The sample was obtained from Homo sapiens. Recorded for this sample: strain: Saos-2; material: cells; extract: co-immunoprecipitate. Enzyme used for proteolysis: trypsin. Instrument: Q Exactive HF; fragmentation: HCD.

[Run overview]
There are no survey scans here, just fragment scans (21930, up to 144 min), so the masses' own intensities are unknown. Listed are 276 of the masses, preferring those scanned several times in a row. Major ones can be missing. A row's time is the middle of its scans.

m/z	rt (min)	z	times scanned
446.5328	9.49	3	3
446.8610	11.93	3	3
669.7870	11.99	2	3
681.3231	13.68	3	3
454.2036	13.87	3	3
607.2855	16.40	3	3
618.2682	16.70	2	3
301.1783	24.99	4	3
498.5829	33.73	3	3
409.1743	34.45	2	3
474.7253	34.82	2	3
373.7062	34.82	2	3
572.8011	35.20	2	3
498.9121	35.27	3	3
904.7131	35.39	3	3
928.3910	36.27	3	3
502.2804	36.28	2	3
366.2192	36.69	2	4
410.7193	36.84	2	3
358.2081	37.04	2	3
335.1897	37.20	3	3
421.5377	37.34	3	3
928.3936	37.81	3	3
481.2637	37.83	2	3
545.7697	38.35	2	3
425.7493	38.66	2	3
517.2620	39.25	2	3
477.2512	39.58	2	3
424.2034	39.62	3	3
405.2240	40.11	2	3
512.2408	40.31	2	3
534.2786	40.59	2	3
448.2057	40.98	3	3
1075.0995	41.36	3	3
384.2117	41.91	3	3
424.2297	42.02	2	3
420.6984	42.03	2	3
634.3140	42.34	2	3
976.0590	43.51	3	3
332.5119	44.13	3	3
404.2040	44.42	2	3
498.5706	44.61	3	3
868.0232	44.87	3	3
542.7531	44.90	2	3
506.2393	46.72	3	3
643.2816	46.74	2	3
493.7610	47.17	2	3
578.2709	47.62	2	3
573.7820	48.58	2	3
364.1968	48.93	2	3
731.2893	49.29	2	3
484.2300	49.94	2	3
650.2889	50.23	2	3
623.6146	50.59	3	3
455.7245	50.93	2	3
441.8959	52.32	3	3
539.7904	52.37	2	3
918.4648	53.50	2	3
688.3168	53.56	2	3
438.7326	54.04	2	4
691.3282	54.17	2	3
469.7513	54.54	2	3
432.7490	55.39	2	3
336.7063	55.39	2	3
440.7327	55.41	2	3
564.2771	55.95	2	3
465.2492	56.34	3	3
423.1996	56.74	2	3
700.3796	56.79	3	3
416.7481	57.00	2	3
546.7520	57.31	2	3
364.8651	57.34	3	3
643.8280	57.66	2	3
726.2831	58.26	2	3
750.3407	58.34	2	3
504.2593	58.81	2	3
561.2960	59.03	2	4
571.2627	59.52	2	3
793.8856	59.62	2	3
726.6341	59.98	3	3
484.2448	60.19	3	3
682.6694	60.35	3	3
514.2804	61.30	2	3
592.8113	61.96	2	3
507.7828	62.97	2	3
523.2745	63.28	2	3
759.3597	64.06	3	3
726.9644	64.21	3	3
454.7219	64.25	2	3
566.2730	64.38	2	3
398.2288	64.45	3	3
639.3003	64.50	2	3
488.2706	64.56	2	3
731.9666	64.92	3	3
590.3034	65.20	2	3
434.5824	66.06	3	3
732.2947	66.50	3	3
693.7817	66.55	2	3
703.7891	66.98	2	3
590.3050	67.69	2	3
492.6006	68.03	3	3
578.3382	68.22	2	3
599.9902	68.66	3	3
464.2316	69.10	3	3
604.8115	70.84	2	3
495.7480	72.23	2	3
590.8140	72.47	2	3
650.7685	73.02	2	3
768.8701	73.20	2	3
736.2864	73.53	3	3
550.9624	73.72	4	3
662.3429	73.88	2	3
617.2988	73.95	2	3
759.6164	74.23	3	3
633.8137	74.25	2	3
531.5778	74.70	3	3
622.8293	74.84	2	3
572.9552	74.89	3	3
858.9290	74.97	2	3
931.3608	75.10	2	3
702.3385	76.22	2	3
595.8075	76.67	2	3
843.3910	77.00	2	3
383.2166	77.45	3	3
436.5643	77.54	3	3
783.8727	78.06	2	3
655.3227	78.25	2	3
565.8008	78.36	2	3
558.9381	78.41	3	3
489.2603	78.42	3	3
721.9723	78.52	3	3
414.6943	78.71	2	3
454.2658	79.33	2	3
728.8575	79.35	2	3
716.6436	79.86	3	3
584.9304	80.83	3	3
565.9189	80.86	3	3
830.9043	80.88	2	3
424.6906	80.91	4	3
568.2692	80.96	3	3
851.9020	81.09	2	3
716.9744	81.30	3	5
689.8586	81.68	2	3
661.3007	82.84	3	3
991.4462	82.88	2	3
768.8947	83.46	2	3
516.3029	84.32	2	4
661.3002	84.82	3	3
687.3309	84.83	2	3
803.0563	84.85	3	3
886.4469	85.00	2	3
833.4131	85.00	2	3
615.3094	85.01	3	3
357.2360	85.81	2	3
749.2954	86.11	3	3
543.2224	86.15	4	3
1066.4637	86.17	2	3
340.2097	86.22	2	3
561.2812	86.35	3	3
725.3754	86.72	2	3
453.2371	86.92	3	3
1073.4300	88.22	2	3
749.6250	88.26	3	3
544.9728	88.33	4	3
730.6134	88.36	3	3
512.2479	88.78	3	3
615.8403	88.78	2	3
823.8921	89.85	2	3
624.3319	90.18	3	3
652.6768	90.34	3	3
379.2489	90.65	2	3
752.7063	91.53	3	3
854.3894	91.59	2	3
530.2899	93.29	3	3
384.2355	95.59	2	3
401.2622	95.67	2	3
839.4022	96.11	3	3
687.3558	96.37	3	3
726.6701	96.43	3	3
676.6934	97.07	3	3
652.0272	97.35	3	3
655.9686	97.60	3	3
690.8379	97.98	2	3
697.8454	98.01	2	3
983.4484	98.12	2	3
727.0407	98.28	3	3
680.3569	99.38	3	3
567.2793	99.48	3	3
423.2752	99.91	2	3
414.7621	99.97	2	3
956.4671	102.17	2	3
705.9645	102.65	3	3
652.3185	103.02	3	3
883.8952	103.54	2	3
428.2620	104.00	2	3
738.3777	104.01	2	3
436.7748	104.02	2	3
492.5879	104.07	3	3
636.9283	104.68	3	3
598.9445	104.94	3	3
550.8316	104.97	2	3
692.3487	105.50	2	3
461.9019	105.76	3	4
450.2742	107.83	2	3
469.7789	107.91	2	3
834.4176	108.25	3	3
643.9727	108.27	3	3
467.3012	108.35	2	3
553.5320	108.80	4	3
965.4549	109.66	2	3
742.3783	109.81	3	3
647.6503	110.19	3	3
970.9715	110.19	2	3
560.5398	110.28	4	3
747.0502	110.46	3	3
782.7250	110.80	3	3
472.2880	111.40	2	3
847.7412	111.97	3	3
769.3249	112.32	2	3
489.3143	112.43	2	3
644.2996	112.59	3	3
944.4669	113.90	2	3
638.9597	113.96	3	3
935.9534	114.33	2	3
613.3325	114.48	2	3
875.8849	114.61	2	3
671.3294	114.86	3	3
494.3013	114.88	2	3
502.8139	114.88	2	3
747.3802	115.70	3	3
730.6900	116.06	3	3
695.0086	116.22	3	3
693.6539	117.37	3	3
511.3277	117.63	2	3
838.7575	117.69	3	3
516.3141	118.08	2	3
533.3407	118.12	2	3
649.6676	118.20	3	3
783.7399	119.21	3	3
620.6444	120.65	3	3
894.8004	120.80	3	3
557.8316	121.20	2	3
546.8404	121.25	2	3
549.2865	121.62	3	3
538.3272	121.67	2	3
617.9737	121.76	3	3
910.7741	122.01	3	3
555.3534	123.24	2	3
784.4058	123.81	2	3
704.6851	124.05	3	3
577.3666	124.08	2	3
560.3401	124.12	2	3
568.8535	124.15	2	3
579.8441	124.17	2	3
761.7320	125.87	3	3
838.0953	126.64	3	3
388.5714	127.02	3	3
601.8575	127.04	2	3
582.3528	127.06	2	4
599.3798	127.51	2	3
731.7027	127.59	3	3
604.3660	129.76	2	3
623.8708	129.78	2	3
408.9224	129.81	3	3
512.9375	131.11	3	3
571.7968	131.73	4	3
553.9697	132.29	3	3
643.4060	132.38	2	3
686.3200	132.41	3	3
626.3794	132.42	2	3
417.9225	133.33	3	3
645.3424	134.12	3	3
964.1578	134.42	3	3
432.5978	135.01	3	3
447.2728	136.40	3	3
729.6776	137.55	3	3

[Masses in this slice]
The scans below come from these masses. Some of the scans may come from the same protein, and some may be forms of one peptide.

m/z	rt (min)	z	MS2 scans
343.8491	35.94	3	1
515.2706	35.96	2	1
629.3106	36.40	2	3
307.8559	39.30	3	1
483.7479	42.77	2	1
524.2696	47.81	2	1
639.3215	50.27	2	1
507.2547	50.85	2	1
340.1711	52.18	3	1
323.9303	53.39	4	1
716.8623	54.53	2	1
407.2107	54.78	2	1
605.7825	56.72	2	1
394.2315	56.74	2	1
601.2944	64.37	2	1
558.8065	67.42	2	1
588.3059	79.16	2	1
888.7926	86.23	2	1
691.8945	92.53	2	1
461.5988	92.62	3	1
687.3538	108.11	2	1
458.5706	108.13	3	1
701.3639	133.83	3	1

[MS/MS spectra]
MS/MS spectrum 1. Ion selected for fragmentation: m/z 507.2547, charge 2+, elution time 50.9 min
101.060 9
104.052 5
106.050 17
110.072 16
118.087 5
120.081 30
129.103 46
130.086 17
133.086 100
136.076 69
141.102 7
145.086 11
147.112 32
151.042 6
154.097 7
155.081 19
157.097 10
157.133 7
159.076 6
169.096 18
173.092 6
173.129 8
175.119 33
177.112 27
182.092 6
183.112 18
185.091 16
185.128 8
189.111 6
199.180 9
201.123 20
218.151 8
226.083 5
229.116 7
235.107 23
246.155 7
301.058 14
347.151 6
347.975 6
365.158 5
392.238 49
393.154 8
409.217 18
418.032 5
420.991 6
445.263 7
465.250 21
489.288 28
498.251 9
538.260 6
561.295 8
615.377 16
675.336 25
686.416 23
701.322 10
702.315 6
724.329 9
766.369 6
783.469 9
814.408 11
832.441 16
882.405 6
Peak labels: 175.119 is y1, 246.155 is y2, 409.217 is y3, 538.260 is y4, 701.322 is y5, 814.408 is y6, 182.092 is b2-H2O, 498.251 is p-H2O^2+, 136.076 is immonium Y
Putative peptide: QALYEYAR
Confidence: 95%

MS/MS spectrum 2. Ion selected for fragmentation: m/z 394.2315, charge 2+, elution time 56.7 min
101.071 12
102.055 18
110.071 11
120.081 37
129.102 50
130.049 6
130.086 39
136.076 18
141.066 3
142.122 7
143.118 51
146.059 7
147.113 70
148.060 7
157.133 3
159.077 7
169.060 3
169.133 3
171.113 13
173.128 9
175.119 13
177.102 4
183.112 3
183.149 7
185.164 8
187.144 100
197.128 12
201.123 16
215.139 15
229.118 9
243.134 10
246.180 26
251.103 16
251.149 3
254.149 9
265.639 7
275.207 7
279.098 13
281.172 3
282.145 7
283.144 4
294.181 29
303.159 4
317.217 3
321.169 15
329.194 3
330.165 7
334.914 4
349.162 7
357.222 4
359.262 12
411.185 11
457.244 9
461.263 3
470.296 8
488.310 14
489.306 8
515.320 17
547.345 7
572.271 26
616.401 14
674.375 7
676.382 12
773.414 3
Peak labels: 147.113 is y1, 246.180 is y2, 359.262 is y3, 488.310 is y4, 129.102 is y1-H2O, 130.086 is y1-NH3, 470.296 is y4-H2O, 169.060 is b2-H2O, 282.145 is b3-H2O, 411.185 is b4-H2O, 102.055 is a1, 159.077 is a2
Putative peptide: EGLEIVK
Confidence: 60%
Also possible: GLEELVK (15%); another sequence or form (25%)
More than one peptide fits the precursor and some of the fragments.

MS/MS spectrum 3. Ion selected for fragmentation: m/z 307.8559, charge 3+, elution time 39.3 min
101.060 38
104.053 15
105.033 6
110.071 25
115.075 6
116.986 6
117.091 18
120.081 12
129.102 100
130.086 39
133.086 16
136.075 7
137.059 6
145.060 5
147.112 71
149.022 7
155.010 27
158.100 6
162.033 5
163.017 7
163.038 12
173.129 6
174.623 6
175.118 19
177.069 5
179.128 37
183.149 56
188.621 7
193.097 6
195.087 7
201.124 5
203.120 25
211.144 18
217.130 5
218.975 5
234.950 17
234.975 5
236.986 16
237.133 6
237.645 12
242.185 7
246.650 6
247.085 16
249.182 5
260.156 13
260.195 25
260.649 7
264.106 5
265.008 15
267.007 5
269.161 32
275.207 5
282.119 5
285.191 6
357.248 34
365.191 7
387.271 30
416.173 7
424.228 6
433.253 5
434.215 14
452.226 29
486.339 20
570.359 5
Peak labels: 147.112 is y1, 260.195 is y2, 357.248 is y3, 179.128 is y3^2+, 365.191 is b4, 452.226 is b5, 129.102 is y1-H2O, 130.086 is y1-NH3, 242.185 is y2-H2O, 434.215 is b5-H2O, 424.228 is a5, 264.106 is int(HGS-H2O), 282.119 is int(HGS), 110.071 is immonium H
Putative peptide: AVHGSLPIK
Confidence: 98%

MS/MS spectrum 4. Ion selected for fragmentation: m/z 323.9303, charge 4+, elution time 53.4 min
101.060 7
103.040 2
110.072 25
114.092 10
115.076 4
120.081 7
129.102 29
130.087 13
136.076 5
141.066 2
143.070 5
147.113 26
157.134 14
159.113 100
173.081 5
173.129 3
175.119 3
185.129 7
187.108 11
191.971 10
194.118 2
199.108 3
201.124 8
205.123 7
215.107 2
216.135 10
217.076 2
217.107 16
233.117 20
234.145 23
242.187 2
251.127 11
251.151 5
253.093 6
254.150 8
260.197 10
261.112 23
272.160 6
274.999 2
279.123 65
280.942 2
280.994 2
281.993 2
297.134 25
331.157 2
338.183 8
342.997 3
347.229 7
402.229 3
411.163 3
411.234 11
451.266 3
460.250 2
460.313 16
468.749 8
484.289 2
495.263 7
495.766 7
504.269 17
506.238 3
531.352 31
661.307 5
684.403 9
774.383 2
Peak labels: 147.113 is y1, 234.145 is y2, 347.229 is y3, 484.289 is y4, 684.403 is y6, 411.234 is y7^2+, 468.749 is y8^2+, 504.269 is y9^2+, 187.108 is b2, 129.102 is y1-H2O, 130.087 is y1-NH3, 216.135 is y2-H2O, 402.229 is y7-H2O^2+, 495.263 is y9-H2O^2+, 159.113 is a2, 338.183 is int(HSL), 411.163 is int(ADHS), 451.266 is int(SLHL), 110.072 is immonium H, 495.766 is y9-H2O^2+ iso1
Putative peptide: VSVADHSLHLSK
Confidence: 99%

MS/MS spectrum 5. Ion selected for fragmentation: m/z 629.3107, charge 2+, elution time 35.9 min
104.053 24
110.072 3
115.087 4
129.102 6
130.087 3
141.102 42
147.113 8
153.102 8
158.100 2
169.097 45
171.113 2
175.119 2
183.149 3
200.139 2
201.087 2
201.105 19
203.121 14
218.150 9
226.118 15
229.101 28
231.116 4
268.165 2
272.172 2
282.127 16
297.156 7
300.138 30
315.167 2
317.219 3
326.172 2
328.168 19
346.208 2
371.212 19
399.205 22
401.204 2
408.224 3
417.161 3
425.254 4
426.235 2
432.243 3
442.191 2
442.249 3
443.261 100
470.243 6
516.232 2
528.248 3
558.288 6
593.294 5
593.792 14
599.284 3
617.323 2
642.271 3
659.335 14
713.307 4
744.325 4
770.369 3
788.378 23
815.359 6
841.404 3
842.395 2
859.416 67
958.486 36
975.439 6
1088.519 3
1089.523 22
Peak labels: 147.113 is y1, 218.150 is y2, 346.208 is y3, 443.261 is y4, 229.101 is b2, 815.359 is b8, 129.102 is y1-H2O, 130.087 is y1-NH3, 200.139 is y2-H2O, 425.254 is y4-H2O, 426.235 is y4-NH3, 201.105 is a2, 297.156 is int(PQA), 104.053 is immonium M
Putative peptide: MPTPDATTPQAK
Confidence: 90%

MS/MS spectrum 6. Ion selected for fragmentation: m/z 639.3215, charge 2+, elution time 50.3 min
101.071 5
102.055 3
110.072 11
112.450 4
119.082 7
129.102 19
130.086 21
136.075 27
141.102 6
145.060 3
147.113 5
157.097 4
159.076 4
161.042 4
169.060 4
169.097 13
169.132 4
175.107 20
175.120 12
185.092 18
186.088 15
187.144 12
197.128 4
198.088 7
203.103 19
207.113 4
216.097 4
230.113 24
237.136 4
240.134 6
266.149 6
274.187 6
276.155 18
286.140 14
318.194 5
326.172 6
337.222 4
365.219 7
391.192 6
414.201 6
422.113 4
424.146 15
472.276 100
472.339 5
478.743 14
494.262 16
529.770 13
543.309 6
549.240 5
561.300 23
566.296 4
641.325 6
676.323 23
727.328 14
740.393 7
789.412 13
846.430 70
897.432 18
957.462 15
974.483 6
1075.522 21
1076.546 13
Peak labels: 175.120 is y1, 391.192 is y3, 561.300 is y5, 676.323 is y6, 789.412 is y7, 846.430 is y8, 1075.522 is y10, 203.103 is b2, 974.483 is b10, 478.743 is y9-H2O^2+, 185.092 is b2-H2O, 286.140 is b3-H2O, 414.201 is b4-H2O, 957.462 is b10-NH3, 175.107 is a2, 276.155 is a3, 101.071 is immonium Q, 102.055 is immonium E
Putative peptide: TTTQGLDGLSER
Confidence: 99%

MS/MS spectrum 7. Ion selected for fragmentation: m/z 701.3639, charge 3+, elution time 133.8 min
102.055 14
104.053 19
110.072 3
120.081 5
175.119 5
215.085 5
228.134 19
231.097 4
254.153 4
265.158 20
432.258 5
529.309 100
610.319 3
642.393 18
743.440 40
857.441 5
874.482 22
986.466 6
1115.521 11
Peak labels: 175.119 is y1, 432.258 is y4, 529.309 is y5, 265.158 is y5^2+, 642.393 is y6, 743.440 is y7, 874.482 is y8, 228.134 is b2, 857.441 is b8, 1115.521 is b10, 610.319 is b6-NH3, 231.097 is int(TE), 102.055 is immonium E, 104.053 is immonium M
Putative peptide: LNINTATEEELMTLPGVTR
Confidence: 99%

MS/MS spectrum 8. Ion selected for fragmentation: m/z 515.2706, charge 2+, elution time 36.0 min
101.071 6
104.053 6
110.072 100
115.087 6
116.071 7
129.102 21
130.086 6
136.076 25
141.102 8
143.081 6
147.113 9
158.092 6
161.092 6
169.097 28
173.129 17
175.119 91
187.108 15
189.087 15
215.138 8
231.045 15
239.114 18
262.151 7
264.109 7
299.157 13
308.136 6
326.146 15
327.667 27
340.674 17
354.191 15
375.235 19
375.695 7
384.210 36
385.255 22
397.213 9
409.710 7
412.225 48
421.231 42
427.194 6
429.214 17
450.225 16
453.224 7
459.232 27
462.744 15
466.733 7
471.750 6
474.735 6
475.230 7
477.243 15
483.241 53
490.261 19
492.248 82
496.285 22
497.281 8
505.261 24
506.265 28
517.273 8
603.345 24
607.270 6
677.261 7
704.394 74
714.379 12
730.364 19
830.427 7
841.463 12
Peak labels: 175.119 is y1, 262.151 is y2, 375.235 is y3, 490.261 is y4, 603.345 is y5, 704.394 is y6, 421.231 is y7^2+, 471.750 is y8^2+, 189.087 is b2, 326.146 is b3, 427.194 is b4, 158.092 is y1-NH3, 412.225 is y7-H2O^2+, 462.744 is y8-H2O^2+, 308.136 is b3-H2O, 375.695 is b7-H2O^2+, 161.092 is a2, 506.265 is p-H2O^2+, 215.138 is int(TL), 239.114 is int(TH), 110.072 is immonium H
Putative peptide: STHTLDLSR
Confidence: 99%

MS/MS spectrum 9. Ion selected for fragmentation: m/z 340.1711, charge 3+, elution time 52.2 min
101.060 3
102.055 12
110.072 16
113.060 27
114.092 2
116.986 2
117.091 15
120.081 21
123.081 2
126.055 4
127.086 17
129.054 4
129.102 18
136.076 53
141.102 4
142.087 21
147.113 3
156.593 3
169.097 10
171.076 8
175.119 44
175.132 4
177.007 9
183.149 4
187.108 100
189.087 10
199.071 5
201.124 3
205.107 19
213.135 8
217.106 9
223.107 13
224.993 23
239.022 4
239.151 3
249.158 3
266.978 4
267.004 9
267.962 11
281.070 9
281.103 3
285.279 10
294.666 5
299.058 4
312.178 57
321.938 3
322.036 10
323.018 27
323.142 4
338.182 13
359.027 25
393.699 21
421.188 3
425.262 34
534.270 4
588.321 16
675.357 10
Peak labels: 175.119 is y1, 312.178 is y2, 156.593 is y2^2+, 425.262 is y3, 213.135 is y3^2+, 588.321 is y4, 294.666 is y4^2+, 675.357 is y5, 338.182 is y5^2+, 393.699 is y6-H2O^2+, 187.108 is a2, 102.055 is immonium E, 110.072 is immonium H, 136.076 is immonium Y
Putative peptide: DVESYIHR
Confidence: 98%

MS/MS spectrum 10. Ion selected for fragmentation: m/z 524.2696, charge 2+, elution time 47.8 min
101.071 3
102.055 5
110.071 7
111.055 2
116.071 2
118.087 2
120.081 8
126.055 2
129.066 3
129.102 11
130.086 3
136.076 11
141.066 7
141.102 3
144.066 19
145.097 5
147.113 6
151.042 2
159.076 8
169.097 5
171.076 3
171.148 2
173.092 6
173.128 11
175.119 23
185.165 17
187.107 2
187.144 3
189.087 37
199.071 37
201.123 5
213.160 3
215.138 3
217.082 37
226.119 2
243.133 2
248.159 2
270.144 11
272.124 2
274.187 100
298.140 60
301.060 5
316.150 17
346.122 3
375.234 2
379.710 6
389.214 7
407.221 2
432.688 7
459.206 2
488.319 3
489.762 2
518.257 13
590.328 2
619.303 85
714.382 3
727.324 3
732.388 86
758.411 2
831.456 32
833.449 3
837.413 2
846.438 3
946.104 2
Peak labels: 175.119 is y1, 274.187 is y2, 389.214 is y3, 518.257 is y4, 831.456 is y7, 217.082 is b2, 199.071 is b2-H2O, 189.087 is a2, 102.055 is immonium E
Putative peptide: SESLLEDVR
Confidence: 55%
Also possible: another sequence or form (45%)

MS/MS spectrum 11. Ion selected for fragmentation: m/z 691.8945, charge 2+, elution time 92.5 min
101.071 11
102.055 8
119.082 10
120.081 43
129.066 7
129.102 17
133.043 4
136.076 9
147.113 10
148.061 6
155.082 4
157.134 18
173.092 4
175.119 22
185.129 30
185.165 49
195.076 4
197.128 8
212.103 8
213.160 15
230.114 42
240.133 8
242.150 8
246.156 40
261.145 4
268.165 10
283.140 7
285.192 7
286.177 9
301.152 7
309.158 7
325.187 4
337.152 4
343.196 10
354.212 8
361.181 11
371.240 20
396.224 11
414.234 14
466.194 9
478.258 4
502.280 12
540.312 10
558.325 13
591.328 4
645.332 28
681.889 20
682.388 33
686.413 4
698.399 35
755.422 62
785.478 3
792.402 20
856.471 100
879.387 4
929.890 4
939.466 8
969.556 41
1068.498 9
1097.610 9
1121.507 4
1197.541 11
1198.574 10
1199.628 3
Peak labels: 175.119 is y1, 371.240 is y3, 502.280 is y4, 698.399 is y6, 755.422 is y7, 856.471 is y8, 969.556 is y9, 1097.610 is y10, 185.129 is b2, 286.177 is b3, 414.234 is b4, 354.212 is y3-NH3, 268.165 is b3-H2O, 396.224 is b4-H2O, 157.134 is a2, 155.082 is int(GP), 173.092 is int(AT), 197.128 is int(PV), 212.103 is int(TQ-H2O), 230.114 is int(TQ), 242.150 is int(QL), 283.140 is int(ATQ-H2O), 301.152 is int(ATQ), 325.187 is int(TQL-H2O), 343.196 is int(TQL), 101.071 is immonium Q
Putative peptide: LATQLTGPVMPVR
Confidence: 99%

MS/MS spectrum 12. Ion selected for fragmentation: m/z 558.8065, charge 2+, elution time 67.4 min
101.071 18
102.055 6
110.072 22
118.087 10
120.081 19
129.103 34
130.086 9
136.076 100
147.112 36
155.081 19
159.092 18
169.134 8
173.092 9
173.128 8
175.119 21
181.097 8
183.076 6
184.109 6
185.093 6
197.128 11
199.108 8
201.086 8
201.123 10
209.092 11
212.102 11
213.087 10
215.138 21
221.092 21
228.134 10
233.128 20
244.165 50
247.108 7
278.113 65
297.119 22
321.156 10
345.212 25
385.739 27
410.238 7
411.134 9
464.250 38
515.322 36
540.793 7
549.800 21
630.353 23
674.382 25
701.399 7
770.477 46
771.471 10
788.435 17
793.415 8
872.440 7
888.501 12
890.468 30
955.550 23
Peak labels: 147.112 is y1, 244.165 is y2, 345.212 is y3, 515.322 is y5, 701.399 is y6, 788.435 is y7, 129.103 is y1-H2O, 130.086 is y1-NH3, 212.102 is b2-H2O, 213.087 is b2-NH3, 101.071 is a1, 549.800 is p-H2O^2+, 159.092 is immonium W
Putative peptide: QTVSWAVTPK
Confidence: 95%

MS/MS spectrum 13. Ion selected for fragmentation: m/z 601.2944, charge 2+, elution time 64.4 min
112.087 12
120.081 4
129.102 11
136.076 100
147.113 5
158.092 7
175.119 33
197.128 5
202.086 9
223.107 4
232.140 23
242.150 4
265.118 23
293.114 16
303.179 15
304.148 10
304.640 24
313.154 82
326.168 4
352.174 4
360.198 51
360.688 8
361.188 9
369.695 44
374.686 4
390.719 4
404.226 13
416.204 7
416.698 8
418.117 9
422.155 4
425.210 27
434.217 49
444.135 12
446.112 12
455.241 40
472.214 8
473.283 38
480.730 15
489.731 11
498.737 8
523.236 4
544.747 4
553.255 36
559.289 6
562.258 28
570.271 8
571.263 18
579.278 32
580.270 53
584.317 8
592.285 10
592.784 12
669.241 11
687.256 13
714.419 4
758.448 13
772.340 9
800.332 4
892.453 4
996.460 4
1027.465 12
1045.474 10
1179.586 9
Peak labels: nothing assigned
Putative peptide: not identified

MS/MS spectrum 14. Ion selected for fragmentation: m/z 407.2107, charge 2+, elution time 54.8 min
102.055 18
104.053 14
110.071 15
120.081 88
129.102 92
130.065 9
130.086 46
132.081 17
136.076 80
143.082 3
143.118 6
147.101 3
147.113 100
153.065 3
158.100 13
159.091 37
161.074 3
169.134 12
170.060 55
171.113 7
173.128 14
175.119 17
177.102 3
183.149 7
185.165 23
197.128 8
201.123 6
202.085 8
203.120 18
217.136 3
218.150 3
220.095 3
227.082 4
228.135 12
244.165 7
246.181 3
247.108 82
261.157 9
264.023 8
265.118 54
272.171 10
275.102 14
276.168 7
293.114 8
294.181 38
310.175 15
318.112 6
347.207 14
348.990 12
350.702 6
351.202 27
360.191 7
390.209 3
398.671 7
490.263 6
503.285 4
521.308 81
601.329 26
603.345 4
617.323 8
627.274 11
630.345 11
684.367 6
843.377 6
Peak labels: 147.113 is y1, 294.181 is y2, 351.202 is y3, 521.308 is y5, 261.157 is y5^2+, 684.367 is y6, 293.114 is b2, 129.102 is y1-H2O, 130.086 is y1-NH3, 276.168 is y2-H2O, 275.102 is b2-H2O, 102.055 is a1, 265.118 is a2, 143.118 is int(IG-CO), 171.113 is int(IG), 228.135 is int(IGG), 120.081 is immonium F, 136.076 is immonium Y
Putative peptide: EYIGGFK
Confidence: 90%

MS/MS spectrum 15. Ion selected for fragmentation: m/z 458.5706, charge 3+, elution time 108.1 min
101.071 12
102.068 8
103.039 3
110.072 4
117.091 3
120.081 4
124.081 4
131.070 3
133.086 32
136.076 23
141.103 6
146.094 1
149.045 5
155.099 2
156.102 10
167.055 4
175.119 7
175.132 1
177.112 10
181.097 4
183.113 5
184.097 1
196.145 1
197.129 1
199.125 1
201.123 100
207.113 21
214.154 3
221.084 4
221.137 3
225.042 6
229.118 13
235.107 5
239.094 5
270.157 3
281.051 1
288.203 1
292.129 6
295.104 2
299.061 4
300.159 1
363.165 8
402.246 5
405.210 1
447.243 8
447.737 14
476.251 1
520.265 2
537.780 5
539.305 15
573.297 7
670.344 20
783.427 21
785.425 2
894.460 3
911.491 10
Peak labels: 175.119 is y1, 288.203 is y2, 402.246 is y3, 539.305 is y4, 270.157 is y4^2+, 670.344 is y5, 783.427 is y6, 911.491 is y7, 537.780 is y8^2+, 573.297 is y9^2+, 229.118 is b2, 300.159 is b3, 894.460 is y7-NH3, 447.737 is y7-NH3^2+, 201.123 is a2, 207.113 is int(AY-CO), 235.107 is int(AY), 292.129 is int(YQ), 363.165 is int(AYQ), 405.210 is int(YQL), 476.251 is int(IAYQ), 101.071 is immonium Q, 110.072 is immonium H, 136.076 is immonium Y
Putative peptide: DIAYQLMHNIR
Confidence: 99%

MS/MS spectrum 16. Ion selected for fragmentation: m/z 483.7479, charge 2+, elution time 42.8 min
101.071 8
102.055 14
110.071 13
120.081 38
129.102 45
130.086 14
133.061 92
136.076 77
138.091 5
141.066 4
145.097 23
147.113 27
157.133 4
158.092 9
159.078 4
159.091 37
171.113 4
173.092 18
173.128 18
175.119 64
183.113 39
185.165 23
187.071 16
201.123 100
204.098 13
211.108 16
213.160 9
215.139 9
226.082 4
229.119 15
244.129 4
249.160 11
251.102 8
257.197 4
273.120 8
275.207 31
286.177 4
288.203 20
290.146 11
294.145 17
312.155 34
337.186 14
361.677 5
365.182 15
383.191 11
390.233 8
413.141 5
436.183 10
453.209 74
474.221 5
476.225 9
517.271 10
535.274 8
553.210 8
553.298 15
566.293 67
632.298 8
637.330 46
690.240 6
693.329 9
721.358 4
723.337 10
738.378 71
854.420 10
Peak labels: 175.119 is y1, 290.146 is y2, 453.209 is y3, 566.293 is y4, 637.330 is y5, 738.378 is y6, 229.119 is b2, 158.092 is y1-NH3, 273.120 is y2-NH3, 436.183 is y3-NH3, 721.358 is y6-NH3, 211.108 is b2-H2O, 312.155 is b3-H2O, 383.191 is b4-H2O, 102.055 is a1, 201.123 is a2, 145.097 is int(TA-CO), 173.092 is int(TA), 286.177 is int(TAI), 136.076 is immonium Y
Putative peptide: EVTAIYDR
Confidence: 99%

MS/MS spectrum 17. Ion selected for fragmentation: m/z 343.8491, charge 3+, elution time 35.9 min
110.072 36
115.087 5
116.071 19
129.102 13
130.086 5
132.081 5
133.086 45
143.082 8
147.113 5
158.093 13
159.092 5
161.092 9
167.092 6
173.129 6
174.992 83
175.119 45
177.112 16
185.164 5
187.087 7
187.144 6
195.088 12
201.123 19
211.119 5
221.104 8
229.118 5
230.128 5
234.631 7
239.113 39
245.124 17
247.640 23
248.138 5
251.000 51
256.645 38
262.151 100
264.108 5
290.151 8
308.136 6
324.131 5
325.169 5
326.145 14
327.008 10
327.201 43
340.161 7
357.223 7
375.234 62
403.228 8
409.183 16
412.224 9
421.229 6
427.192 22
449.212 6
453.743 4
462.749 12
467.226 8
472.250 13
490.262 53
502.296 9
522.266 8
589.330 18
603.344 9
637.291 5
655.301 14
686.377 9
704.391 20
The same neutral mass as scan 8, in a different charge state and at about the same time. Shared peaks include scan 8's b4, y1, y2, y3, y4, y5, y6 and y7^2+.
Peak labels: 175.119 is y1, 262.151 is y2, 375.234 is y3, 490.262 is y4, 603.344 is y5, 704.391 is y6, 421.229 is y7^2+, 326.145 is b3, 427.192 is b4, 655.301 is b6, 158.093 is y1-NH3, 245.124 is y2-NH3, 357.223 is y3-H2O, 472.250 is y4-H2O, 686.377 is y6-H2O, 412.224 is y7-H2O^2+, 462.749 is y8-H2O^2+, 308.136 is b3-H2O, 409.183 is b4-H2O, 522.266 is b5-H2O, 637.291 is b6-H2O, 161.092 is a2, 173.129 is int(LS-CO), 201.123 is int(LS), 211.119 is int(TH-CO), 221.104 is int(TH-H2O), 229.118 is int(LD), 239.113 is int(TH), 340.161 is int(THT), 467.226 is int(HTLD), 110.072 is immonium H
Putative peptide: STHTLDLSR
Confidence: 99%

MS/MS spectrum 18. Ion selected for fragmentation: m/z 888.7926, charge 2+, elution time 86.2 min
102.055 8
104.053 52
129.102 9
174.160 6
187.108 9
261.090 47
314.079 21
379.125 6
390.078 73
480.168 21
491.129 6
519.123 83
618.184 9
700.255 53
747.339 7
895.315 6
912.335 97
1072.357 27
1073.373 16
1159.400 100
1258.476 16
Peak labels: nothing assigned
Putative peptide: unknown

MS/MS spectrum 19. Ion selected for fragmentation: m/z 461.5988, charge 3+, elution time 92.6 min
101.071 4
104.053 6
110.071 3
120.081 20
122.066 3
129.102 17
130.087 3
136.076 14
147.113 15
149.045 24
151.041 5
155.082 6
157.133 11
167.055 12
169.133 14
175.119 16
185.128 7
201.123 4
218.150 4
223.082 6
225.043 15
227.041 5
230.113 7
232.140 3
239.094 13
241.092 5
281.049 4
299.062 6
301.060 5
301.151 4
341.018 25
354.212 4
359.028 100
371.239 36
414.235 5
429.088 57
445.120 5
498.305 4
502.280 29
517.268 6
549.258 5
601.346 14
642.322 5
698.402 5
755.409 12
The same neutral mass as scan 11, in a different charge state and at about the same time. Recurring here: that scan's b2, b4, y1, y3, y4 and y6.
Peak labels: 175.119 is y1, 371.239 is y3, 502.280 is y4, 601.346 is y5, 698.402 is y6, 185.128 is b2, 414.235 is b4, 354.212 is y3-NH3, 157.133 is a2, 301.151 is int(ATQ), 101.071 is immonium Q, 104.053 is immonium M
Putative peptide: LATQLTGPVMPVR
Confidence: 99%

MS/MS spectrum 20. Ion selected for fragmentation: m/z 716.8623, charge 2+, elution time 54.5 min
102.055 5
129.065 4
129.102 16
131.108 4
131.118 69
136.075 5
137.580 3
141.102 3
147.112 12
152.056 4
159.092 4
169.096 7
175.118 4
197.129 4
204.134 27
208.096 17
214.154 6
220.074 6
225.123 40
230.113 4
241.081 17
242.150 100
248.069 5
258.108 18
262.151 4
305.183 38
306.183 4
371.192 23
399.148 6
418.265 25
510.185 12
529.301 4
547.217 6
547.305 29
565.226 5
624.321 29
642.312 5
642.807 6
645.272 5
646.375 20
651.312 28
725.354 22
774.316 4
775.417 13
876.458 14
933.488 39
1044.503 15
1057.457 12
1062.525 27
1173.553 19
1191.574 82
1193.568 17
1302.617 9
Peak labels: 147.112 is y1, 204.134 is y2, 305.183 is y3, 418.265 is y4, 547.305 is y5, 646.375 is y6, 775.417 is y7, 876.458 is y8, 933.488 is y9, 1062.525 is y10, 1191.574 is y11, 242.150 is b2, 371.192 is b3, 129.102 is y1-H2O, 529.301 is y5-H2O, 1173.553 is y11-H2O, 651.312 is y12-H2O^2+, 225.123 is b2-NH3, 214.154 is a2, 230.113 is int(QE-CO), 258.108 is int(QE), 102.055 is immonium E
Putative peptide: IQEEGTEVELTGK
Confidence: 99%

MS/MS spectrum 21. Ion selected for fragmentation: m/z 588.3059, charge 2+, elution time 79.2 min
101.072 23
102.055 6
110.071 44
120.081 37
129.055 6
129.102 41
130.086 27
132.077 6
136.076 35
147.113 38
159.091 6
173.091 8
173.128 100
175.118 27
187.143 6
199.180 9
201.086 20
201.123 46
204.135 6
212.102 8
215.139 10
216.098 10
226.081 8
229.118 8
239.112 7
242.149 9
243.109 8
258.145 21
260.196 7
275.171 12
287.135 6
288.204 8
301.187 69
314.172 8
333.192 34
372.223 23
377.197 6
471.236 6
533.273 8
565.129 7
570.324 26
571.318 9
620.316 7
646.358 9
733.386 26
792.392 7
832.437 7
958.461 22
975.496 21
Peak labels: 147.113 is y1, 333.192 is y2, 533.273 is y4, 646.358 is y5, 733.386 is y6, 975.496 is y8, 201.123 is b2, 129.102 is y1-H2O, 130.086 is y1-NH3, 958.461 is y8-NH3, 173.128 is a2, 314.172 is int(LAE), 101.072 is immonium Q, 102.055 is immonium E, 159.091 is immonium W
Putative peptide: SLNQSLAEWK
Confidence: 95%

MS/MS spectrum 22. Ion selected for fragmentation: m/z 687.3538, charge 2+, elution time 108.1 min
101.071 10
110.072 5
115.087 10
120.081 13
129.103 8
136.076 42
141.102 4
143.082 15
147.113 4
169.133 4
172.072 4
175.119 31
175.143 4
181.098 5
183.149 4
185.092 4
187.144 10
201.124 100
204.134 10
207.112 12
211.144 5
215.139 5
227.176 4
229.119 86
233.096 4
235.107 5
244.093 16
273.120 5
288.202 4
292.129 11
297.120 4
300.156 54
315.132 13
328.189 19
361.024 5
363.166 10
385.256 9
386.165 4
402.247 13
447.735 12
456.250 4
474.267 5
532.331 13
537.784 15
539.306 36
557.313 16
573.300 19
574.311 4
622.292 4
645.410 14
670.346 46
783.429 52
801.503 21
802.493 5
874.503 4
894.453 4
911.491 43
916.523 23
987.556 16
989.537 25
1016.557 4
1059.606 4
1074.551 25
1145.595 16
Same neutral mass as scan 15, at another charge and at about the same time. The peaks in common include that scan's y2, y3, y4, y5, y6, y7, y8^2+ and y9^2+.
Peak labels: 175.119 is y1, 288.202 is y2, 402.247 is y3, 539.306 is y4, 670.346 is y5, 783.429 is y6, 911.491 is y7, 456.250 is y7^2+, 1074.551 is y8, 537.784 is y8^2+, 1145.595 is y9, 573.300 is y9^2+, 229.119 is b2, 300.156 is b3, 447.735 is y7-NH3^2+, 201.124 is a2, 207.112 is int(AY-CO), 235.107 is int(AY), 292.129 is int(YQ), 363.166 is int(AYQ), 101.071 is immonium Q, 110.072 is immonium H, 136.076 is immonium Y
Putative peptide: DIAYQLMHNIR
Confidence: 99%

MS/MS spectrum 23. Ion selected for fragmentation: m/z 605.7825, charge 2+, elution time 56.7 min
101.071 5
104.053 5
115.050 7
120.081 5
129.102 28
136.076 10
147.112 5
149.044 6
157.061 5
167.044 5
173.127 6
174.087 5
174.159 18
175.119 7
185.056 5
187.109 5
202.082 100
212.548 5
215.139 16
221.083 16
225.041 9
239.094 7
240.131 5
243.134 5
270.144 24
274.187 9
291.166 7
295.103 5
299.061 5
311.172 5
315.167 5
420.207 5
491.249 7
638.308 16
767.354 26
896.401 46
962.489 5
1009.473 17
Peak labels: 147.112 is y1, 291.166 is y3, 420.207 is y4, 491.249 is y5, 638.308 is y6, 767.354 is y7, 896.401 is y8, 1009.473 is y9, 202.082 is b2, 315.167 is b3, 129.102 is y1-H2O, 185.056 is b2-NH3, 174.087 is a2, 215.139 is int(IE-CO), 243.134 is int(IE), 120.081 is immonium F
Putative peptide: SNIEEFAEGSK
Confidence: 99%

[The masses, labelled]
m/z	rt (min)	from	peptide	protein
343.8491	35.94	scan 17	STHTLDLSR	LGALS3BP
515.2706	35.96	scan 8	STHTLDLSR	LGALS3BP
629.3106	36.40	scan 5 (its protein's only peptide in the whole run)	MPTPDATTPQAK	TH (rests on one peptide)
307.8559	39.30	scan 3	AVHGSLPIK	PRPF39
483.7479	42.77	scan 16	EVTAIYDR	PRPF39
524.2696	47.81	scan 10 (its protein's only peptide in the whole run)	SESLLEDVR (uncertain)	XIRP2 (or a close relative), if the peptide is right (rests on one peptide)
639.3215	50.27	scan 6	TTTQGLDGLSER	ALDOA (or a close relative)
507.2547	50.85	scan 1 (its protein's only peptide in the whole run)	QALYEYAR	AUP1 (rests on one peptide)
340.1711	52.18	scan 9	DVESYIHR	DDX21 (or a close relative)
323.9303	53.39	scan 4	VSVADHSLHLSK	PRDX4
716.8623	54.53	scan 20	IQEEGTEVELTGK	A2M of Bos taurus, a contaminant
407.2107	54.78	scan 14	EYIGGFK	EEPD1
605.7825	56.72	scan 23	SNIEEFAEGSK	HNRNPDL
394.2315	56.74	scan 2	EGLEIVK (uncertain)	-
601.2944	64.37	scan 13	unassigned	-
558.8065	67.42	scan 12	QTVSWAVTPK	A2M of Bos taurus, a contaminant
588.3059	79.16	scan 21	SLNQSLAEWK	ATP1B3
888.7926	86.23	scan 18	unassigned	-
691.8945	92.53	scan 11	LATQLTGPVMPVR	RPL13
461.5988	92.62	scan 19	LATQLTGPVMPVR	RPL13
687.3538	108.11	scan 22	DIAYQLMHNIR	ALPL
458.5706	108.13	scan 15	DIAYQLMHNIR	ALPL
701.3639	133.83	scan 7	LNINTATEEELMTLPGVTR	EEPD1

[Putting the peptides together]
- Scans 3 and 16: 2 peptides of Pre-mRNA-processing factor 39 (PRPF39, Q86UA1). These scans cover residues 224-231 and 556-564 of its 669 residues.
- Scans 7 and 14: 2 peptides of Endonuclease/exonuclease/phosphatase family domain-containing protein 1 (EEPD1, Q7L9B9). These scans cover residues 40-58 and 69-75 of its 569 residues.
- Scans 12 and 20: 2 peptides of Alpha-2-macroglobulin (A2M, Q7SIH1, Bos taurus), a common contaminant. These scans cover residues 326-338 and 855-864 of its 1510 residues.